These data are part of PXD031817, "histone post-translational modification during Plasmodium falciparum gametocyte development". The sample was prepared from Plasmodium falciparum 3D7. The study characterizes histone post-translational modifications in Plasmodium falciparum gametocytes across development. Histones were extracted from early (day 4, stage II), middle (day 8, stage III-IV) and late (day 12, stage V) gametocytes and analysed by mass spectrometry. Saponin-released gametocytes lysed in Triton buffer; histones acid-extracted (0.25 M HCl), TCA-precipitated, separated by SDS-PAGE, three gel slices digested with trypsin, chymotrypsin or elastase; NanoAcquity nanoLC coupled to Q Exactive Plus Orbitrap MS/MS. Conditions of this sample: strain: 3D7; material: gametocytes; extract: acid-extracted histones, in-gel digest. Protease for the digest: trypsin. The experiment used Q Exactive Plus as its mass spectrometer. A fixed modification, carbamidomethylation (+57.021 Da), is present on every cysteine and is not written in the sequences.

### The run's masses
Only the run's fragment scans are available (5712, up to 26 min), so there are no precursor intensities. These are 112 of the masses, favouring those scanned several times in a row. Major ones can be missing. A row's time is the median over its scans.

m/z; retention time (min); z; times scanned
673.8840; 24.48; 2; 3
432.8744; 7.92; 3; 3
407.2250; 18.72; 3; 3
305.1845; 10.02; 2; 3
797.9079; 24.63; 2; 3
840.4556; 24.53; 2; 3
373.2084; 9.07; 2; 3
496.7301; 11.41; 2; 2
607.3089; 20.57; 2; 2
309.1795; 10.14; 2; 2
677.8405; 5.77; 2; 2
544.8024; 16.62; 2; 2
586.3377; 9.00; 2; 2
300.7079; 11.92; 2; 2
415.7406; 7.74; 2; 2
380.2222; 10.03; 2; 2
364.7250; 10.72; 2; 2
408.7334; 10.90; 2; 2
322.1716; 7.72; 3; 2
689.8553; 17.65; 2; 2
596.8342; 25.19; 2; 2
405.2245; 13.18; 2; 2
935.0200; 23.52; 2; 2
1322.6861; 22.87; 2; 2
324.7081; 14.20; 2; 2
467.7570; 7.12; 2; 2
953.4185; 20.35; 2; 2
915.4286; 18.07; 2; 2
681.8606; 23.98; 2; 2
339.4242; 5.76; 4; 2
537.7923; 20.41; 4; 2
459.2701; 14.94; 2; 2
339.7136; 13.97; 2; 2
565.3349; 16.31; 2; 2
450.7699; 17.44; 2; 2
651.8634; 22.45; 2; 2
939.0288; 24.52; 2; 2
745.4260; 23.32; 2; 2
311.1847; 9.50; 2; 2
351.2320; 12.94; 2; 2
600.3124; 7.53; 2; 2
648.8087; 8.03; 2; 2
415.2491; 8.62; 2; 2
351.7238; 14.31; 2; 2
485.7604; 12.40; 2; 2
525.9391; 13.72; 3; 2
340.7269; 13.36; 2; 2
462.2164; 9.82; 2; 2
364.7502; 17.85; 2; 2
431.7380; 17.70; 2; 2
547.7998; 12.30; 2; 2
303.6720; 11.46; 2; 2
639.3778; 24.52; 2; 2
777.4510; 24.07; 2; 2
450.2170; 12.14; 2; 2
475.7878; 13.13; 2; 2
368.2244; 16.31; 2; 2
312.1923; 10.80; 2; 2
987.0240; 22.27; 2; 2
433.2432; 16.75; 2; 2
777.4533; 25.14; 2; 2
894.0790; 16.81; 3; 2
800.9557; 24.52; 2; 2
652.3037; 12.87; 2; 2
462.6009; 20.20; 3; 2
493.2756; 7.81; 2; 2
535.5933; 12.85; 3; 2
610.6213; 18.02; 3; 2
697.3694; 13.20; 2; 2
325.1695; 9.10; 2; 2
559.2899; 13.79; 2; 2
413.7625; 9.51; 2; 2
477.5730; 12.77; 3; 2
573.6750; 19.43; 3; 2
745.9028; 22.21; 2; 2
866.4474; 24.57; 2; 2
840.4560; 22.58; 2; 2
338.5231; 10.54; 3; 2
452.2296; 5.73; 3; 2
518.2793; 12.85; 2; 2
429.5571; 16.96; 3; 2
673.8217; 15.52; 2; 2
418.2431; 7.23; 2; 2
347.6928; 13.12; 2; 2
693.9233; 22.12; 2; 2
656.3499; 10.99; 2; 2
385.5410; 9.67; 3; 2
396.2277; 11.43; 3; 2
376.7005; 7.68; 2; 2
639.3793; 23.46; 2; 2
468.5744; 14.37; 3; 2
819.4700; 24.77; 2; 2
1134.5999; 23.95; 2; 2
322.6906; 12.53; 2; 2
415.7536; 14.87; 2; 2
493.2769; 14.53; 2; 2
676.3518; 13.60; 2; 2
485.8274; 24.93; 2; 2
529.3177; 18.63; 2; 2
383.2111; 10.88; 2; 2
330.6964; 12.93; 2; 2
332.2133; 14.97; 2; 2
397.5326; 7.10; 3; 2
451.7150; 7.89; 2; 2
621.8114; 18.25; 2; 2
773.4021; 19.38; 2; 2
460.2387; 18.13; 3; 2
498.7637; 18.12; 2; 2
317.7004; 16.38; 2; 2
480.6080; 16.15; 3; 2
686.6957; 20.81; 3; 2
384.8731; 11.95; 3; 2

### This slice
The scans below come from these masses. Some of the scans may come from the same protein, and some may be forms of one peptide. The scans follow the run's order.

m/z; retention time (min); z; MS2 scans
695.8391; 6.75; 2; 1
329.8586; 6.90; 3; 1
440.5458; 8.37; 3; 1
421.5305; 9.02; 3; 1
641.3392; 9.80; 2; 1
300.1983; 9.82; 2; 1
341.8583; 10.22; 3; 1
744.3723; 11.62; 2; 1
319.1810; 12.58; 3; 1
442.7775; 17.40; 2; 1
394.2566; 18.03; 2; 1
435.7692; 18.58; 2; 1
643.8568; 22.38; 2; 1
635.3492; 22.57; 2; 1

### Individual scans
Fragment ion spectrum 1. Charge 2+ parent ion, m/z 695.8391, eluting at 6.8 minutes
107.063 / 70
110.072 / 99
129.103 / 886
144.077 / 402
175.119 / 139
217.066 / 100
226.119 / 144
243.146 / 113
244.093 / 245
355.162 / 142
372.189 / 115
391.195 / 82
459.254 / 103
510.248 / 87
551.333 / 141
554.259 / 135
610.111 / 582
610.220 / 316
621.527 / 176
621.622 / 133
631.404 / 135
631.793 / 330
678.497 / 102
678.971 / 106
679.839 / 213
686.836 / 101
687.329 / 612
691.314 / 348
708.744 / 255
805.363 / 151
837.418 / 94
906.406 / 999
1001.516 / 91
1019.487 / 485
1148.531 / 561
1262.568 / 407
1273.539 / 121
Matches:
#1 KNEITNHYSER (confidence 99%)
Identified fragments: 110.072 (imm. H), 175.119 (y_1), 226.119 (b_2-17), 243.146 (b_2), 244.093 (internal-NE), 355.162 (b_3-17), 372.189 (b_3), 391.195 (y_3), 510.248 (y_8^2), 554.259 (y_4), 631.793 (y_10^2), 686.836 (precursor-18^2), 687.329 (precursor-17^2), 691.314 (y_5), 805.363 (y_6), 837.418 (b_7), 906.406 (y_7), 1019.487 (y_8), 1148.531 (y_9), 1262.568 (y_10)

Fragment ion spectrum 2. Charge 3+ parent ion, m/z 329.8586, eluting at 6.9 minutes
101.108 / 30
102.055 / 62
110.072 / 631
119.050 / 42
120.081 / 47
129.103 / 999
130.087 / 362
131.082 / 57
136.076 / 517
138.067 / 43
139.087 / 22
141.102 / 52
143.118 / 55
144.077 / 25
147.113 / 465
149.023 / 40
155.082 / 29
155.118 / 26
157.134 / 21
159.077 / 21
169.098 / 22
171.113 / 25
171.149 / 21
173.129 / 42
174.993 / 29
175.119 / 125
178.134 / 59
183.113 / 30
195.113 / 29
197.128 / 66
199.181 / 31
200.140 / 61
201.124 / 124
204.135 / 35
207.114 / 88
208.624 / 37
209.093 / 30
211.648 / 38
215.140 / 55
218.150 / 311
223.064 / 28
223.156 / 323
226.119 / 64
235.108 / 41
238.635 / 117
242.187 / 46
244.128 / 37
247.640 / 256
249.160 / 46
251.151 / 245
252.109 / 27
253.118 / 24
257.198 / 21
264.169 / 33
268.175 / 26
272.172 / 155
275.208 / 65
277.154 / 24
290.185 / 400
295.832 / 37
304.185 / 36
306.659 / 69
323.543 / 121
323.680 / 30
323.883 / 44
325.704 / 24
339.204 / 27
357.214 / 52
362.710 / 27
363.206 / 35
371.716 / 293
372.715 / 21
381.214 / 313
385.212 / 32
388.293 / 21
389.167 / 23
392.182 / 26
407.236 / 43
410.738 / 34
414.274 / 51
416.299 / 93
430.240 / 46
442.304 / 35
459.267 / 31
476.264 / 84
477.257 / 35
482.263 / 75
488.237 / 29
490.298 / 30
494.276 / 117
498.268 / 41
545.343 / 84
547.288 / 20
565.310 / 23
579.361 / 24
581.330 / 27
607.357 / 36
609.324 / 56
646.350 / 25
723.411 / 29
Matches:
#1 HIKDIYAK (confidence 99%)
Identified fragments: 101.108 (imm. K), 110.072 (imm. H), 129.103 (y_1-18), 130.087 (y_1-17), 136.076 (imm. Y), 147.113 (y_1), 200.140 (y_2-18), 201.124 (y_2-17), 207.114 (internal-YA-28), 218.150 (y_2), 223.156 (a_2), 235.108 (internal-YA), 238.635 (b_4-18^2), 242.187 (internal-IK), 244.128 (internal-KD), 247.640 (b_4^2), 249.160 (internal-IY-28), 251.151 (b_2), 277.154 (internal-IY), 304.185 (b_5^2), 357.214 (internal-IKD), 363.206 (y_3-18), 381.214 (y_3), 392.182 (internal-DIY), 476.264 (b_4-18), 494.276 (b_4), 579.361 (a_5), 607.357 (b_5), 609.324 (y_5)

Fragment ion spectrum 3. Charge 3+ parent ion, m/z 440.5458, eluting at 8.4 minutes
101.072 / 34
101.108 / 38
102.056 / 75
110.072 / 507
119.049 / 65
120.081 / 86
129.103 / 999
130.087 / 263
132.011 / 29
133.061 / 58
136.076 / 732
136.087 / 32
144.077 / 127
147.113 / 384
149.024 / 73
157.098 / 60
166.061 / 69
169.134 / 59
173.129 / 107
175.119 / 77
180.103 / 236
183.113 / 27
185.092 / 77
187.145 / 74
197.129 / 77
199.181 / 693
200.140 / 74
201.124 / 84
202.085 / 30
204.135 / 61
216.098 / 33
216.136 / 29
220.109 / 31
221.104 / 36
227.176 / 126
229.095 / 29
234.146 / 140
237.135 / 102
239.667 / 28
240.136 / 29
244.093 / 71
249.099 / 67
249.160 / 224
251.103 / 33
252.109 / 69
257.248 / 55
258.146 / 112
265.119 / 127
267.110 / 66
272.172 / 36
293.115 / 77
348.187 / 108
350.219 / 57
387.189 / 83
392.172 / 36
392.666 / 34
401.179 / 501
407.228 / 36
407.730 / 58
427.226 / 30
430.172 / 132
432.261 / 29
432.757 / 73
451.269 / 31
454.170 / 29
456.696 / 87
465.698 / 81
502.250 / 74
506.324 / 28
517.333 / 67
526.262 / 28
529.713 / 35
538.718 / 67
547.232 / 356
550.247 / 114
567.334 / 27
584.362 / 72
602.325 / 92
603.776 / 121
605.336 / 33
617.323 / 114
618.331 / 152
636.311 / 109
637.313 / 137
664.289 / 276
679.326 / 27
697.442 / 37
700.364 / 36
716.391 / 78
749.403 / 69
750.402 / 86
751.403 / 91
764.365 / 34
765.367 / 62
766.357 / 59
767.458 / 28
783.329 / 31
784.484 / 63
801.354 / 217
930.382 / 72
Matches:
#1 LIYEHNSDNSK (confidence 99%)
Identified fragments: 101.108 (imm. K), 102.056 (imm. E), 110.072 (imm. H), 129.103 (y_1-18), 130.087 (y_1-17), 136.076 (imm. Y), 147.113 (y_1), 199.181 (a_2), 202.085 (internal-NS), 216.136 (y_2-18), 227.176 (b_2), 234.146 (y_2), 252.109 (internal-HN), 265.119 (internal-YE-28), 267.110 (y_5-17^2), 293.115 (internal-YE), 348.187 (y_3), 392.172 (y_7-18^2), 392.666 (y_7-17^2), 401.179 (y_7^2), 430.172 (internal-YEH), 454.170 (internal-HNSD), 456.696 (y_8-18^2), 465.698 (y_8^2), 538.718 (y_9-17^2), 547.232 (y_9^2), 550.247 (y_5), 603.776 (y_10^2), 664.289 (y_6), 783.329 (y_7-18), 801.354 (y_7), 930.382 (y_8)

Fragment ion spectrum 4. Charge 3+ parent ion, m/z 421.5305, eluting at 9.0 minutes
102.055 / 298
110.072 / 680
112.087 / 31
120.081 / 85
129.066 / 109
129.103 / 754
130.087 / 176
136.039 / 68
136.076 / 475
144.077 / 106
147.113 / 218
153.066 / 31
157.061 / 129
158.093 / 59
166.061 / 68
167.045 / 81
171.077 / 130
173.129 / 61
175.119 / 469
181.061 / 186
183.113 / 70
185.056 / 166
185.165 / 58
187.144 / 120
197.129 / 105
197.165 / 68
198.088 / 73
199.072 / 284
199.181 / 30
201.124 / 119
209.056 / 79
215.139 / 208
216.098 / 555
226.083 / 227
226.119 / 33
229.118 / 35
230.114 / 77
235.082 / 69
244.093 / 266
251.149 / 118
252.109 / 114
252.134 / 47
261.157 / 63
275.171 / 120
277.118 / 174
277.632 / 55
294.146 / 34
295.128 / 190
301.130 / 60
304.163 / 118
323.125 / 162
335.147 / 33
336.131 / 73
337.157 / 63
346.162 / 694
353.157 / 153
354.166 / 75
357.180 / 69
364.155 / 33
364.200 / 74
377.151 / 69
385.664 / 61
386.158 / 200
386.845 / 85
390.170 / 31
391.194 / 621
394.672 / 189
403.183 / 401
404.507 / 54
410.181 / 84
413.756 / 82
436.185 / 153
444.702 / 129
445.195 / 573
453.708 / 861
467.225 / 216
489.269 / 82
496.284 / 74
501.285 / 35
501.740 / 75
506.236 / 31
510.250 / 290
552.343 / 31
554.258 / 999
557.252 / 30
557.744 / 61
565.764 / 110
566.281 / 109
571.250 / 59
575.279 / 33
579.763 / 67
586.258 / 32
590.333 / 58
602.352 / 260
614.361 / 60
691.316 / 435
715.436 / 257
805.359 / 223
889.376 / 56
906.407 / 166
Against scan 1, the neutral mass is about 128.09 Da lighter. Shared peaks include that scan's y_1, y_3, y_4, y_5, y_6, y_7 and y_8^2. Moved by the same mass: scan 1's b_3 to 244.093 (b_2 here).
Matches:
#1 NEITNHYSER (confidence 99%)
Identified fragments: 102.055 (imm. E), 110.072 (imm. H), 112.087 (imm. R-17), 136.076 (imm. Y), 158.093 (y_1-17), 175.119 (y_1), 187.144 (internal-IT-28), 197.129 (internal-IT-18), 215.139 (internal-IT), 216.098 (a_2), 226.083 (b_2-18), 244.093 (b_2), 252.109 (internal-NH), 277.632 (y_4^2), 301.130 (internal-HY), 304.163 (y_2), 335.147 (internal-TNH-18), 337.157 (y_5-18^2), 346.162 (y_5^2), 353.157 (internal-TNH), 357.180 (b_3), 391.194 (y_3), 394.672 (y_6-17^2), 403.183 (y_6^2), 444.702 (y_7-18^2), 445.195 (y_7-17^2), 453.708 (y_7^2), 501.740 (y_8-17^2), 510.250 (y_8^2), 554.258 (y_4), 565.764 (y_9-18^2), 691.316 (y_5), 805.359 (y_6), 889.376 (y_7-17), 906.407 (y_7)

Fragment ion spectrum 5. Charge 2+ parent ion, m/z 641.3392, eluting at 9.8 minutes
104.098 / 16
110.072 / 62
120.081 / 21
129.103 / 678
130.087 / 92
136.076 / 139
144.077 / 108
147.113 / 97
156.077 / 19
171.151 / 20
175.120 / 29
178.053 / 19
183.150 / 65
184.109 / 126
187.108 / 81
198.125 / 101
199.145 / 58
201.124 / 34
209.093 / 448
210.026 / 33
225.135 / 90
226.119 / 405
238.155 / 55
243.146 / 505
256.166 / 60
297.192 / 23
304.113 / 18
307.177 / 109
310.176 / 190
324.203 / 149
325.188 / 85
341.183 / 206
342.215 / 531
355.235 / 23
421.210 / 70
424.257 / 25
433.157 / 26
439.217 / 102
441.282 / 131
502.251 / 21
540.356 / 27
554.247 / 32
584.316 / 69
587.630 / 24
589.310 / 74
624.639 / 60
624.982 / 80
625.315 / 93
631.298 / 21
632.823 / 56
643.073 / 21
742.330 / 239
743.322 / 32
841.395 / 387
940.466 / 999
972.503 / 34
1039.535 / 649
Matches:
#1 NKVVVTSDEYK (confidence 99%)
Identified fragments: 129.103 (y_1-18), 130.087 (y_1-17), 136.076 (imm. Y), 147.113 (y_1), 171.151 (internal-VV-28), 199.145 (internal-VV), 201.124 (internal-VT), 225.135 (b_2-18), 226.119 (b_2-17), 243.146 (b_2), 304.113 (internal-TSD), 310.176 (y_2), 324.203 (b_3-18), 325.188 (b_3-17), 342.215 (b_3), 421.210 (y_3-18), 424.257 (b_4-17), 433.157 (internal-TSDE), 439.217 (y_3), 441.282 (b_4), 540.356 (b_5), 554.247 (y_4), 584.316 (y_10^2), 632.823 (precursor-17^2), 742.330 (y_6), 841.395 (y_7), 940.466 (y_8), 972.503 (b_9), 1039.535 (y_9)

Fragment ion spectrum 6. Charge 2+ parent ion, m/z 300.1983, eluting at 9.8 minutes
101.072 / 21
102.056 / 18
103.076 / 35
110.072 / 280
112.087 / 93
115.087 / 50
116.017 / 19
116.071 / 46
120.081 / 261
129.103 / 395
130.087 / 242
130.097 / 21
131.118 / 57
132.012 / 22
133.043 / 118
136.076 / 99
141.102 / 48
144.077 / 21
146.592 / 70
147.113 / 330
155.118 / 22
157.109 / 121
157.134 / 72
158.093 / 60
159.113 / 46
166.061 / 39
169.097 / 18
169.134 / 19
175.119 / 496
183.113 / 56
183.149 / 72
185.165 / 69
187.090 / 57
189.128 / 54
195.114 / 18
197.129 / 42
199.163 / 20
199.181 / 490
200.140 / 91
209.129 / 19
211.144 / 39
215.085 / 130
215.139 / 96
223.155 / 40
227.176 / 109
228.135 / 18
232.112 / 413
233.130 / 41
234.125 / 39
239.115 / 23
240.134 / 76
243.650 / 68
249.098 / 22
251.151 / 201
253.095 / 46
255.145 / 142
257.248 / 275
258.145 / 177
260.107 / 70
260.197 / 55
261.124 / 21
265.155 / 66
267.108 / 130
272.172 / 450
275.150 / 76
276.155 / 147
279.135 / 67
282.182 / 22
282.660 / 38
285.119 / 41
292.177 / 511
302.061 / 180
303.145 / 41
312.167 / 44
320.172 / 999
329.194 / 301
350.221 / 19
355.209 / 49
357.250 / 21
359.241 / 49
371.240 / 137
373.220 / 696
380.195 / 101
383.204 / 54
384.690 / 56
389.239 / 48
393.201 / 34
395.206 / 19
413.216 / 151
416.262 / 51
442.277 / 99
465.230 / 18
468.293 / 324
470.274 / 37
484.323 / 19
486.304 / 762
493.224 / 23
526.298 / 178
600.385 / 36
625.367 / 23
Matches: not identified

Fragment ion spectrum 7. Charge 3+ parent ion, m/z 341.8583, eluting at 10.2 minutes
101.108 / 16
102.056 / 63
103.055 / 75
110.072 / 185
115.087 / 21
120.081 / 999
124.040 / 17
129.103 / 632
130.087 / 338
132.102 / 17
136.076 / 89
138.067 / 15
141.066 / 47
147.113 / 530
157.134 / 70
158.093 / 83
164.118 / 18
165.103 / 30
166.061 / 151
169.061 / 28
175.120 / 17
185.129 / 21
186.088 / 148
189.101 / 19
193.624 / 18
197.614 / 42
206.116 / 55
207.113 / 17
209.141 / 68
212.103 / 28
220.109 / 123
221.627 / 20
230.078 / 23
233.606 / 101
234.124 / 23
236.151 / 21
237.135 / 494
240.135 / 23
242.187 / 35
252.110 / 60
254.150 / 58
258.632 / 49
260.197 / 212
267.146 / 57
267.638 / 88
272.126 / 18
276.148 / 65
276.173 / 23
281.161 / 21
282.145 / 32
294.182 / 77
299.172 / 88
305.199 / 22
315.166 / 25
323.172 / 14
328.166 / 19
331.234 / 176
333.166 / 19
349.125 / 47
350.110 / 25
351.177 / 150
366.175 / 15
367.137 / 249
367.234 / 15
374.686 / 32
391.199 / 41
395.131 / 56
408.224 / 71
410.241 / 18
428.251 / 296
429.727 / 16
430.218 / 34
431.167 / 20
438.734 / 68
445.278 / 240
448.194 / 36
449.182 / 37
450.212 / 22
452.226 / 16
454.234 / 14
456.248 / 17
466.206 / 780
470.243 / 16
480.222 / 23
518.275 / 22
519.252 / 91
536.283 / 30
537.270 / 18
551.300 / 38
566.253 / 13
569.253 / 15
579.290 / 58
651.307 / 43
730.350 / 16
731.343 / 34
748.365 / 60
Matches:
#1 VHNDLNALK (confidence 99%)
Identified fragments: 101.108 (imm. K), 110.072 (imm. H), 129.103 (y_1-18), 130.087 (y_1-17), 147.113 (y_1), 157.134 (internal-AL-28), 158.093 (internal-NA-28), 185.129 (internal-AL), 186.088 (internal-NA), 209.141 (a_2), 230.078 (internal-ND), 233.606 (b_4^2), 237.135 (b_2), 242.187 (y_2-18), 252.110 (internal-HN), 260.197 (y_2), 299.172 (internal-LNA), 331.234 (y_3), 333.166 (b_3-18), 351.177 (b_3), 367.137 (internal-HND), 428.251 (y_4-17), 445.278 (y_4), 448.194 (b_4-18), 449.182 (b_4-17), 454.234 (y_8-17^2), 466.206 (b_4), 480.222 (internal-HNDL), 579.290 (b_5)
Apparently also in the isolation window: FKPNENFK [z=3] - 276.173 (b_2), 294.182 (y_2), 408.224 (y_3), 537.270 (y_4), 651.307 (y_5), 730.350 (b_6), 748.365 (y_6)

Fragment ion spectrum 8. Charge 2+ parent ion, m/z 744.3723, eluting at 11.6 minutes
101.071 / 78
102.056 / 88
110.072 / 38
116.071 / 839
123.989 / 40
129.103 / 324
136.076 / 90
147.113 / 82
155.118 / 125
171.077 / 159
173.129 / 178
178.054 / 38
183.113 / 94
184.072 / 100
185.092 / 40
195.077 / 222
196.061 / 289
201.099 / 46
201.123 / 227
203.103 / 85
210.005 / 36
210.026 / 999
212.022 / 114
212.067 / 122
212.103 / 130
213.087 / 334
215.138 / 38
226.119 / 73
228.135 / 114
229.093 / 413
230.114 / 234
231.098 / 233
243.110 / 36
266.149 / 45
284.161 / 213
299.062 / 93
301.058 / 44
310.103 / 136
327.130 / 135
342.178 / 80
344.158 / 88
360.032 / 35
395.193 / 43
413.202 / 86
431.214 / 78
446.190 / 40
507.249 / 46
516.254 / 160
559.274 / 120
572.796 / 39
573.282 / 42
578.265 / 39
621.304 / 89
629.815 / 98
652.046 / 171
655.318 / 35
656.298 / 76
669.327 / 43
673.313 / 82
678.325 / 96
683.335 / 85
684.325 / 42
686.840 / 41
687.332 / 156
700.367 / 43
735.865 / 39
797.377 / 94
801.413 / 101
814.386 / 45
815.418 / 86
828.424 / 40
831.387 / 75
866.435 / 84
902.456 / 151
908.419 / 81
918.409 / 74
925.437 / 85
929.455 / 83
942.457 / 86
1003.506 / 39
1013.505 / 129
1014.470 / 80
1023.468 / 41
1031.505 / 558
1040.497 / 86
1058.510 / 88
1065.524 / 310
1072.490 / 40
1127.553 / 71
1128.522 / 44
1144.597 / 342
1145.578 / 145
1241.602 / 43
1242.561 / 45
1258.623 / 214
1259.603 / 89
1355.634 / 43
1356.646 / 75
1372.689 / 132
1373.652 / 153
Matches:
#1 LSTEQNKTEINNP (confidence 99%)
Identified fragments: 101.071 (imm. Q), 102.056 (imm. E), 116.071 (y_1), 173.129 (a_2), 183.113 (b_2-18), 201.099 (internal-NN-28), 201.123 (b_2), 203.103 (internal-TE-28), 212.103 (y_2-18), 213.087 (y_2-17), 228.135 (internal-IN), 229.093 (internal-NN), 230.114 (y_2), 231.098 (internal-TE), 243.110 (internal-QN), 284.161 (b_3-18), 327.130 (y_3-17), 342.178 (internal-INN), 344.158 (y_3), 413.202 (b_4-18), 431.214 (b_4), 446.190 (internal-STEQ), 507.249 (b_9-18^2), 516.254 (b_9^2), 559.274 (b_5), 572.796 (b_10^2), 621.304 (b_11-17^2), 629.815 (b_11^2), 656.298 (b_6-17), 669.327 (y_6-18), 673.313 (b_6), 678.325 (b_12-17^2), 686.840 (b_12^2), 687.332 (y_6), 735.865 (precursor-17^2), 801.413 (b_7), 815.418 (y_7), 902.456 (b_8), 929.455 (y_8), 1003.506 (a_9), 1013.505 (b_9-18), 1014.470 (b_9-17), 1031.505 (b_9), 1040.497 (y_9-17), 1127.553 (b_10-17), 1144.597 (b_10), 1241.602 (b_11-17), 1258.623 (b_11), 1355.634 (b_12-17), 1356.646 (y_12-18), 1372.689 (b_12)

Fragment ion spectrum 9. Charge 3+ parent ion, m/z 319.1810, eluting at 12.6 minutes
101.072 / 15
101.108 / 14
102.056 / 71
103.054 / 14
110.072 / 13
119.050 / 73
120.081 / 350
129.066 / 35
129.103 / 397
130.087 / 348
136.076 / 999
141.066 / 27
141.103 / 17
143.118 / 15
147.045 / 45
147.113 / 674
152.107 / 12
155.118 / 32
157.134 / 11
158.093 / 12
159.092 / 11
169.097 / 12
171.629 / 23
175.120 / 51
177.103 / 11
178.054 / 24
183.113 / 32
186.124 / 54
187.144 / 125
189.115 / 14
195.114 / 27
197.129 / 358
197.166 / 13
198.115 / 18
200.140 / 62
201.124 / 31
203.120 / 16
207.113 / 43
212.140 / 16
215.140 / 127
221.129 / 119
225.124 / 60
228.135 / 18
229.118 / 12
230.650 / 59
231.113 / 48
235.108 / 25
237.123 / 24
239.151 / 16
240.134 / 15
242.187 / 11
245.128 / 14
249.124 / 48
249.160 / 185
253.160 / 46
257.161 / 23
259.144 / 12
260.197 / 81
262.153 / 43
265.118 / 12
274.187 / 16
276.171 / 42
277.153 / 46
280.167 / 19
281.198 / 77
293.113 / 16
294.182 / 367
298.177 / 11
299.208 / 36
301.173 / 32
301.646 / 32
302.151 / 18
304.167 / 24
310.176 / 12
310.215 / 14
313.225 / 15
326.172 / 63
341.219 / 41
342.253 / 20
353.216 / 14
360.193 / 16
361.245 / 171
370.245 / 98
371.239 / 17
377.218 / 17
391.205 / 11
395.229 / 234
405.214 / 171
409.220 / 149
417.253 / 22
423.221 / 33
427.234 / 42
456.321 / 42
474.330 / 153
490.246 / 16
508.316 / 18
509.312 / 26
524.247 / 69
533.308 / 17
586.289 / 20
Matches:
#1 GKLAYEFK (confidence 85%)
Identified fragments: 101.108 (imm. K), 102.056 (imm. E), 120.081 (imm. F), 129.103 (y_1-18), 130.087 (y_1-17), 136.076 (imm. Y), 141.103 (b_3-18^2), 147.113 (y_1), 169.097 (b_2-17), 186.124 (b_2), 207.113 (internal-AY-28), 235.108 (internal-AY), 242.187 (internal-KL), 265.118 (internal-YE-28), 276.171 (y_2-18), 277.153 (y_2-17), 281.198 (b_3-18), 293.113 (internal-YE), 294.182 (y_2), 299.208 (b_3), 313.225 (internal-KLA), 342.253 (a_4), 353.216 (b_4-17), 370.245 (b_4), 405.214 (b_7^2), 423.221 (y_3), 533.308 (b_5), 586.289 (y_4)

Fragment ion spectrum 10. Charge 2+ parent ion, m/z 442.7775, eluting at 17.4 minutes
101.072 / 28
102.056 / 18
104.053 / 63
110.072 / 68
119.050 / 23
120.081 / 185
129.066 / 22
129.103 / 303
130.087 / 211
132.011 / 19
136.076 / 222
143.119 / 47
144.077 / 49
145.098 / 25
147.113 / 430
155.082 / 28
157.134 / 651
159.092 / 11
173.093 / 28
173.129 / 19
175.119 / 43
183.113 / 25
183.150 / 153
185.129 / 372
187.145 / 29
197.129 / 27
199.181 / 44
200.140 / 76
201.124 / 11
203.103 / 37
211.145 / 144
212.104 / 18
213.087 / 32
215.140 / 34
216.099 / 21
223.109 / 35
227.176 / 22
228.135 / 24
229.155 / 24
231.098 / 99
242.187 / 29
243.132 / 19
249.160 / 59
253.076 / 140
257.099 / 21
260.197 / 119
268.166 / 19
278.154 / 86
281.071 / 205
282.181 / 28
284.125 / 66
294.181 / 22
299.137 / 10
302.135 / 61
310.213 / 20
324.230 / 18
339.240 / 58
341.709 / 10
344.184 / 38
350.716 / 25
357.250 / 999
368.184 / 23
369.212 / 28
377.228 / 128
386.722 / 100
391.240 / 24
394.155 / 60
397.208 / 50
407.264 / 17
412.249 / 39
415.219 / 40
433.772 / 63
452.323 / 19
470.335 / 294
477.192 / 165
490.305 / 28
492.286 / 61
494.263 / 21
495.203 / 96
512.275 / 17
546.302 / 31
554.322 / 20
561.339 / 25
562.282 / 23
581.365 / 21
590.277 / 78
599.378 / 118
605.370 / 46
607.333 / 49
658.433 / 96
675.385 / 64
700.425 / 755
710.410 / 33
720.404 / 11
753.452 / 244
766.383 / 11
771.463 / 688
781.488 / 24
Matches:
#1 IATELPLK (confidence 99%)
Identified fragments: 102.056 (imm. E), 129.103 (y_1-18), 130.087 (y_1-17), 145.098 (internal-AT-28), 147.113 (y_1), 155.082 (internal-AT-18), 157.134 (a_2), 173.093 (internal-AT), 183.150 (internal-LP-28), 185.129 (b_2), 203.103 (internal-TE-28), 211.145 (internal-LP), 213.087 (internal-TE-18), 215.140 (internal-EL-28), 231.098 (internal-TE), 242.187 (y_2-18), 243.132 (internal-EL), 260.197 (y_2), 268.166 (b_3-18), 284.125 (internal-ATE-18), 302.135 (internal-ATE), 324.230 (internal-LPL), 339.240 (y_3-18), 341.709 (y_6-18^2), 344.184 (internal-TEL), 350.716 (y_6^2), 357.250 (y_3), 377.228 (y_7-18^2), 397.208 (b_4-18), 415.219 (b_4), 433.772 (precursor-18^2), 452.323 (y_4-18), 470.335 (y_4), 581.365 (y_5-18), 599.378 (y_5), 700.425 (y_6), 753.452 (y_7-18), 771.463 (y_7)

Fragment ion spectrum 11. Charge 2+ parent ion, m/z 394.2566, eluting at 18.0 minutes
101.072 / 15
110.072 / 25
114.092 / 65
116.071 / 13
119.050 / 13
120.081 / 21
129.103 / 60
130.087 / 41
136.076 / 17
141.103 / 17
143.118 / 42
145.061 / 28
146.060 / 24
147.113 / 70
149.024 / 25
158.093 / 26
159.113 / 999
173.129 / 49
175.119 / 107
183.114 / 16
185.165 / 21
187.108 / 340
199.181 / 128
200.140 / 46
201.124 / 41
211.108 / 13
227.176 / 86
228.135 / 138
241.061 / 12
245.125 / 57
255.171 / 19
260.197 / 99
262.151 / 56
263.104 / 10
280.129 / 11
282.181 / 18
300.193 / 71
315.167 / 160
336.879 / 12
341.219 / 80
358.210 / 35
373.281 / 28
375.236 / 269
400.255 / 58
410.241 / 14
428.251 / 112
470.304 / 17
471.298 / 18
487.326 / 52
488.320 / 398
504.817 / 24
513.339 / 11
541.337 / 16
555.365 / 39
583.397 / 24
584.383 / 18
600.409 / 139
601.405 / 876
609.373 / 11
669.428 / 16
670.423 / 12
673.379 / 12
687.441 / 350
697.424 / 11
Matches:
#1 SVLLLSR (confidence 95%)
Identified fragments: 158.093 (y_1-17), 159.113 (a_2), 173.129 (internal-LS-28), 175.119 (y_1), 183.114 (internal-LS-18), 187.108 (b_2), 199.181 (internal-LL-28), 201.124 (internal-LS), 227.176 (internal-LL), 245.125 (y_2-17), 262.151 (y_2), 282.181 (b_3-18), 300.193 (b_3), 358.210 (y_3-17), 375.236 (y_3), 471.298 (y_4-17), 488.320 (y_4), 583.397 (y_5-18), 584.383 (y_5-17), 601.405 (y_5)

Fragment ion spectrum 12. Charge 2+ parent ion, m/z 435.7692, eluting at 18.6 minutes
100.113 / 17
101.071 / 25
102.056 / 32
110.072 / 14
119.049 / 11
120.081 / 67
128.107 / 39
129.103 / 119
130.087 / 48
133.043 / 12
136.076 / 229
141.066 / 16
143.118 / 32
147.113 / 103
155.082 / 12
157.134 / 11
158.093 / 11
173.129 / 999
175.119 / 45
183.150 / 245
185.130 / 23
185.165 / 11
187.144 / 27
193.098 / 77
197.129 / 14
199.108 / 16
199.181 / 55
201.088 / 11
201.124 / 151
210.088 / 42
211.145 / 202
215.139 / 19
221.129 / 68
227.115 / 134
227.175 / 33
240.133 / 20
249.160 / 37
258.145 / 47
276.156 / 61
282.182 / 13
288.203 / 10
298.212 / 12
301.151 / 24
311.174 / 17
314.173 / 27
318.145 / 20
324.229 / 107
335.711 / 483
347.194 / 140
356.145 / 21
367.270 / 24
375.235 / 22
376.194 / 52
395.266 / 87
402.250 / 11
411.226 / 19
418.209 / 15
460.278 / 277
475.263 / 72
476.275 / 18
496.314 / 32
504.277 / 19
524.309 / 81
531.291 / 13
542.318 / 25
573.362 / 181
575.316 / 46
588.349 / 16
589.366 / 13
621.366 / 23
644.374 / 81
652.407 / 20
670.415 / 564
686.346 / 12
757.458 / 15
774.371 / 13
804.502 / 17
Matches:
#1 SLPLLAEK (confidence 99%)
Identified fragments: 102.056 (imm. E), 129.103 (y_1-18), 130.087 (y_1-17), 147.113 (y_1), 157.134 (internal-LA-28), 173.129 (a_2), 183.150 (internal-LP-28), 185.130 (internal-LA), 199.181 (internal-LL-28), 201.088 (internal-AE), 201.124 (b_2), 211.145 (internal-LP), 227.175 (internal-LL), 258.145 (y_2-18), 276.156 (y_2), 298.212 (internal-LLA), 314.173 (internal-LAE), 324.229 (internal-LPL), 335.711 (y_6^2), 347.194 (y_3), 395.266 (internal-PLLA), 460.278 (y_4), 524.309 (internal-PLLAE), 573.362 (y_5), 652.407 (y_6-18), 670.415 (y_6)

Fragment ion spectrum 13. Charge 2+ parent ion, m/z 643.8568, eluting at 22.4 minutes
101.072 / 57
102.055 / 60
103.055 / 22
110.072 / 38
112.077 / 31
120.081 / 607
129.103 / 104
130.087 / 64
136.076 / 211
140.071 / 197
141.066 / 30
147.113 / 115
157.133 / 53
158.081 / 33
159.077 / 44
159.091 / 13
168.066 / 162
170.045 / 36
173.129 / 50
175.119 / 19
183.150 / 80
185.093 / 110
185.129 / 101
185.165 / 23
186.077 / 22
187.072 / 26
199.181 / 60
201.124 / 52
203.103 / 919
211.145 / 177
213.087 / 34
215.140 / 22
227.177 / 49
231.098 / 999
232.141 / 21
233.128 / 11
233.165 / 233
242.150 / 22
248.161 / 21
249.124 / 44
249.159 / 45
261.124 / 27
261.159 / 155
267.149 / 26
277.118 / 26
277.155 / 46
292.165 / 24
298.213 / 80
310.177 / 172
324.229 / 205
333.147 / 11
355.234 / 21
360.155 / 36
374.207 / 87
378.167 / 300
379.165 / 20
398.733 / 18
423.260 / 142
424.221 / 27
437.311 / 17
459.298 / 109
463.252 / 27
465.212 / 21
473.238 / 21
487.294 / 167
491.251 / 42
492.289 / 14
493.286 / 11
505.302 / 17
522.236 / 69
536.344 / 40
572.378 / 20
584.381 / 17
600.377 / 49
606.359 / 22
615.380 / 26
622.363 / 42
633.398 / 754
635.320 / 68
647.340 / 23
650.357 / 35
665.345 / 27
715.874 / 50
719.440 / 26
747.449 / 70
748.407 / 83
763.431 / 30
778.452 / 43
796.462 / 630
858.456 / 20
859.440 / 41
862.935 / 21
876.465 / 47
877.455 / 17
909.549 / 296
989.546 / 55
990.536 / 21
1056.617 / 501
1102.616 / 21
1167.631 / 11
Matches:
#1 TEFLYPLLYK (confidence 99%)
Identified fragments: 102.055 (imm. E), 120.081 (imm. F), 129.103 (y_1-18), 130.087 (y_1-17), 136.076 (imm. Y), 147.113 (y_1), 183.150 (internal-PL-28), 199.181 (internal-LL-28), 203.103 (a_2), 211.145 (internal-PL), 213.087 (b_2-18), 227.177 (internal-LL), 231.098 (b_2), 233.128 (internal-YP-28), 233.165 (internal-FL-28), 249.124 (internal-EF-28), 249.159 (internal-LY-28), 261.124 (internal-YP), 261.159 (internal-FL), 277.118 (internal-EF), 277.155 (internal-LY), 292.165 (y_2-18), 310.177 (y_2), 324.229 (internal-PLL), 360.155 (b_3-18), 374.207 (internal-LYP), 378.167 (b_3), 398.733 (y_6^2), 423.260 (y_3), 424.221 (internal-FLY), 473.238 (b_4-18), 487.294 (internal-LYPL), 491.251 (b_4), 536.344 (y_4), 633.398 (y_5), 796.462 (y_6), 909.549 (y_7), 1056.617 (y_8)

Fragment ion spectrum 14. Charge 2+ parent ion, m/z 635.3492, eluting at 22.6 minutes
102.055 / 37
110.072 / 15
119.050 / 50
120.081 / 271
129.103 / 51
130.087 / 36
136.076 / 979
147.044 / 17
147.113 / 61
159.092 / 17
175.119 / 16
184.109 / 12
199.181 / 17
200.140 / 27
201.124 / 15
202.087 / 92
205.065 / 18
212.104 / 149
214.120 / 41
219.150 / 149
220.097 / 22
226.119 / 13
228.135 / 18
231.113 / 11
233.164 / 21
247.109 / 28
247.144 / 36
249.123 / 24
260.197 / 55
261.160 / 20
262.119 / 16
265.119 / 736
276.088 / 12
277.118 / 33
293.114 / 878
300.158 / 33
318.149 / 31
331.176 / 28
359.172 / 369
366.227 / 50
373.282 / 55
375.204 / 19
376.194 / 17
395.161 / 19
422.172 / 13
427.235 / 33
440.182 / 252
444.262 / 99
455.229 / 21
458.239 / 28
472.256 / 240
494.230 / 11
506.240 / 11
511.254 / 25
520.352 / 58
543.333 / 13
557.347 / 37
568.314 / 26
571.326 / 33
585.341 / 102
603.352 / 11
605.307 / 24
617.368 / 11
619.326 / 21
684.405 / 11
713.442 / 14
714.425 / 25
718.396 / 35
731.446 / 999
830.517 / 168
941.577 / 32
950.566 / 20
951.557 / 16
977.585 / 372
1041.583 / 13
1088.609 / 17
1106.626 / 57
Matches:
#1 YEFVPNFILK (confidence 99%)
Identified fragments: 102.055 (imm. E), 120.081 (imm. F), 129.103 (y_1-18), 130.087 (y_1-17), 136.076 (imm. Y), 147.113 (y_1), 184.109 (internal-PN-28), 212.104 (internal-PN), 219.150 (internal-FV-28), 233.164 (internal-FI-28), 247.144 (internal-FV), 249.123 (internal-EF-28), 260.197 (y_2), 261.160 (internal-FI), 262.119 (internal-NF), 265.119 (a_2), 277.118 (internal-EF), 293.114 (b_2), 359.172 (internal-PNF), 366.227 (y_6^2), 373.282 (y_3), 375.204 (internal-NFI), 422.172 (b_3-18), 440.182 (b_3), 458.239 (internal-FVPN), 472.256 (internal-PNFI), 520.352 (y_4), 585.341 (internal-PNFIL), 617.368 (y_5-17), 714.425 (y_6-17), 731.446 (y_6), 830.517 (y_7), 977.585 (y_8), 1088.609 (y_9-18), 1106.626 (y_9)

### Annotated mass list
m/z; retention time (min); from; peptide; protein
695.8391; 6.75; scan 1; KNEITNHYSER; CBP2
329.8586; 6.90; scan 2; HIKDIYAK; Exonuclease 1 (Q8IK00)
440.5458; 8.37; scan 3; LIYEHNSDNSK; Exonuclease 1 (Q8IK00)
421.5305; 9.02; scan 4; NEITNHYSER; CBP2
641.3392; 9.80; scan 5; NKVVVTSDEYK; Large ribosomal subunit protein eL22 (Q8IB51)
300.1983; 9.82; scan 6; not assigned; -
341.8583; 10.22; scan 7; VHNDLNALK; CBP2
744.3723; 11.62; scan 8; LSTEQNKTEINNP; Uncharacterized protein (C6KT93)
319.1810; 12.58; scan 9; GKLAYEFK; Large ribosomal subunit protein eL22 (Q8IB51)
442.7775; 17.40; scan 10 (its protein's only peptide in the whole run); IATELPLK; Lysine--tRNA ligase (Q8IDJ8) (rests on one peptide)
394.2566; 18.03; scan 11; SVLLLSR; Exonuclease 1 (Q8IK00)
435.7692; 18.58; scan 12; SLPLLAEK; Uncharacterized protein (C6KT93)
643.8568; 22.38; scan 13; TEFLYPLLYK; Uncharacterized protein (C6KT93)
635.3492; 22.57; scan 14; YEFVPNFILK; Uncharacterized protein (C6KT93)

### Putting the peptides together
- Scans 1, 4 and 7: 3 peptides of CX3CL1-binding protein 2 (CBP2, Q8IEJ0). These scans cover residues 144-152 and 227-237 of its 245 residues.
- Scans 2, 3 and 11: 3 peptides of Exonuclease 1 (PF3D7_1003700, Q8IK00). These scans cover residues 455-465, 482-489 and 929-935 of its 1308 residues.
- Scans 5 and 9: 2 peptides of Large ribosomal subunit protein eL22 (PF3D7_0821700, Q8IB51). These scans cover residues 79-89 and 126-133 of its 139 residues.
- Scans 8, 12, 13 and 14: 4 peptides of Uncharacterized protein (PF3D7_0625700, C6KT93). These scans cover residues 25-32, 52-71 and 86-98 of its 98 residues.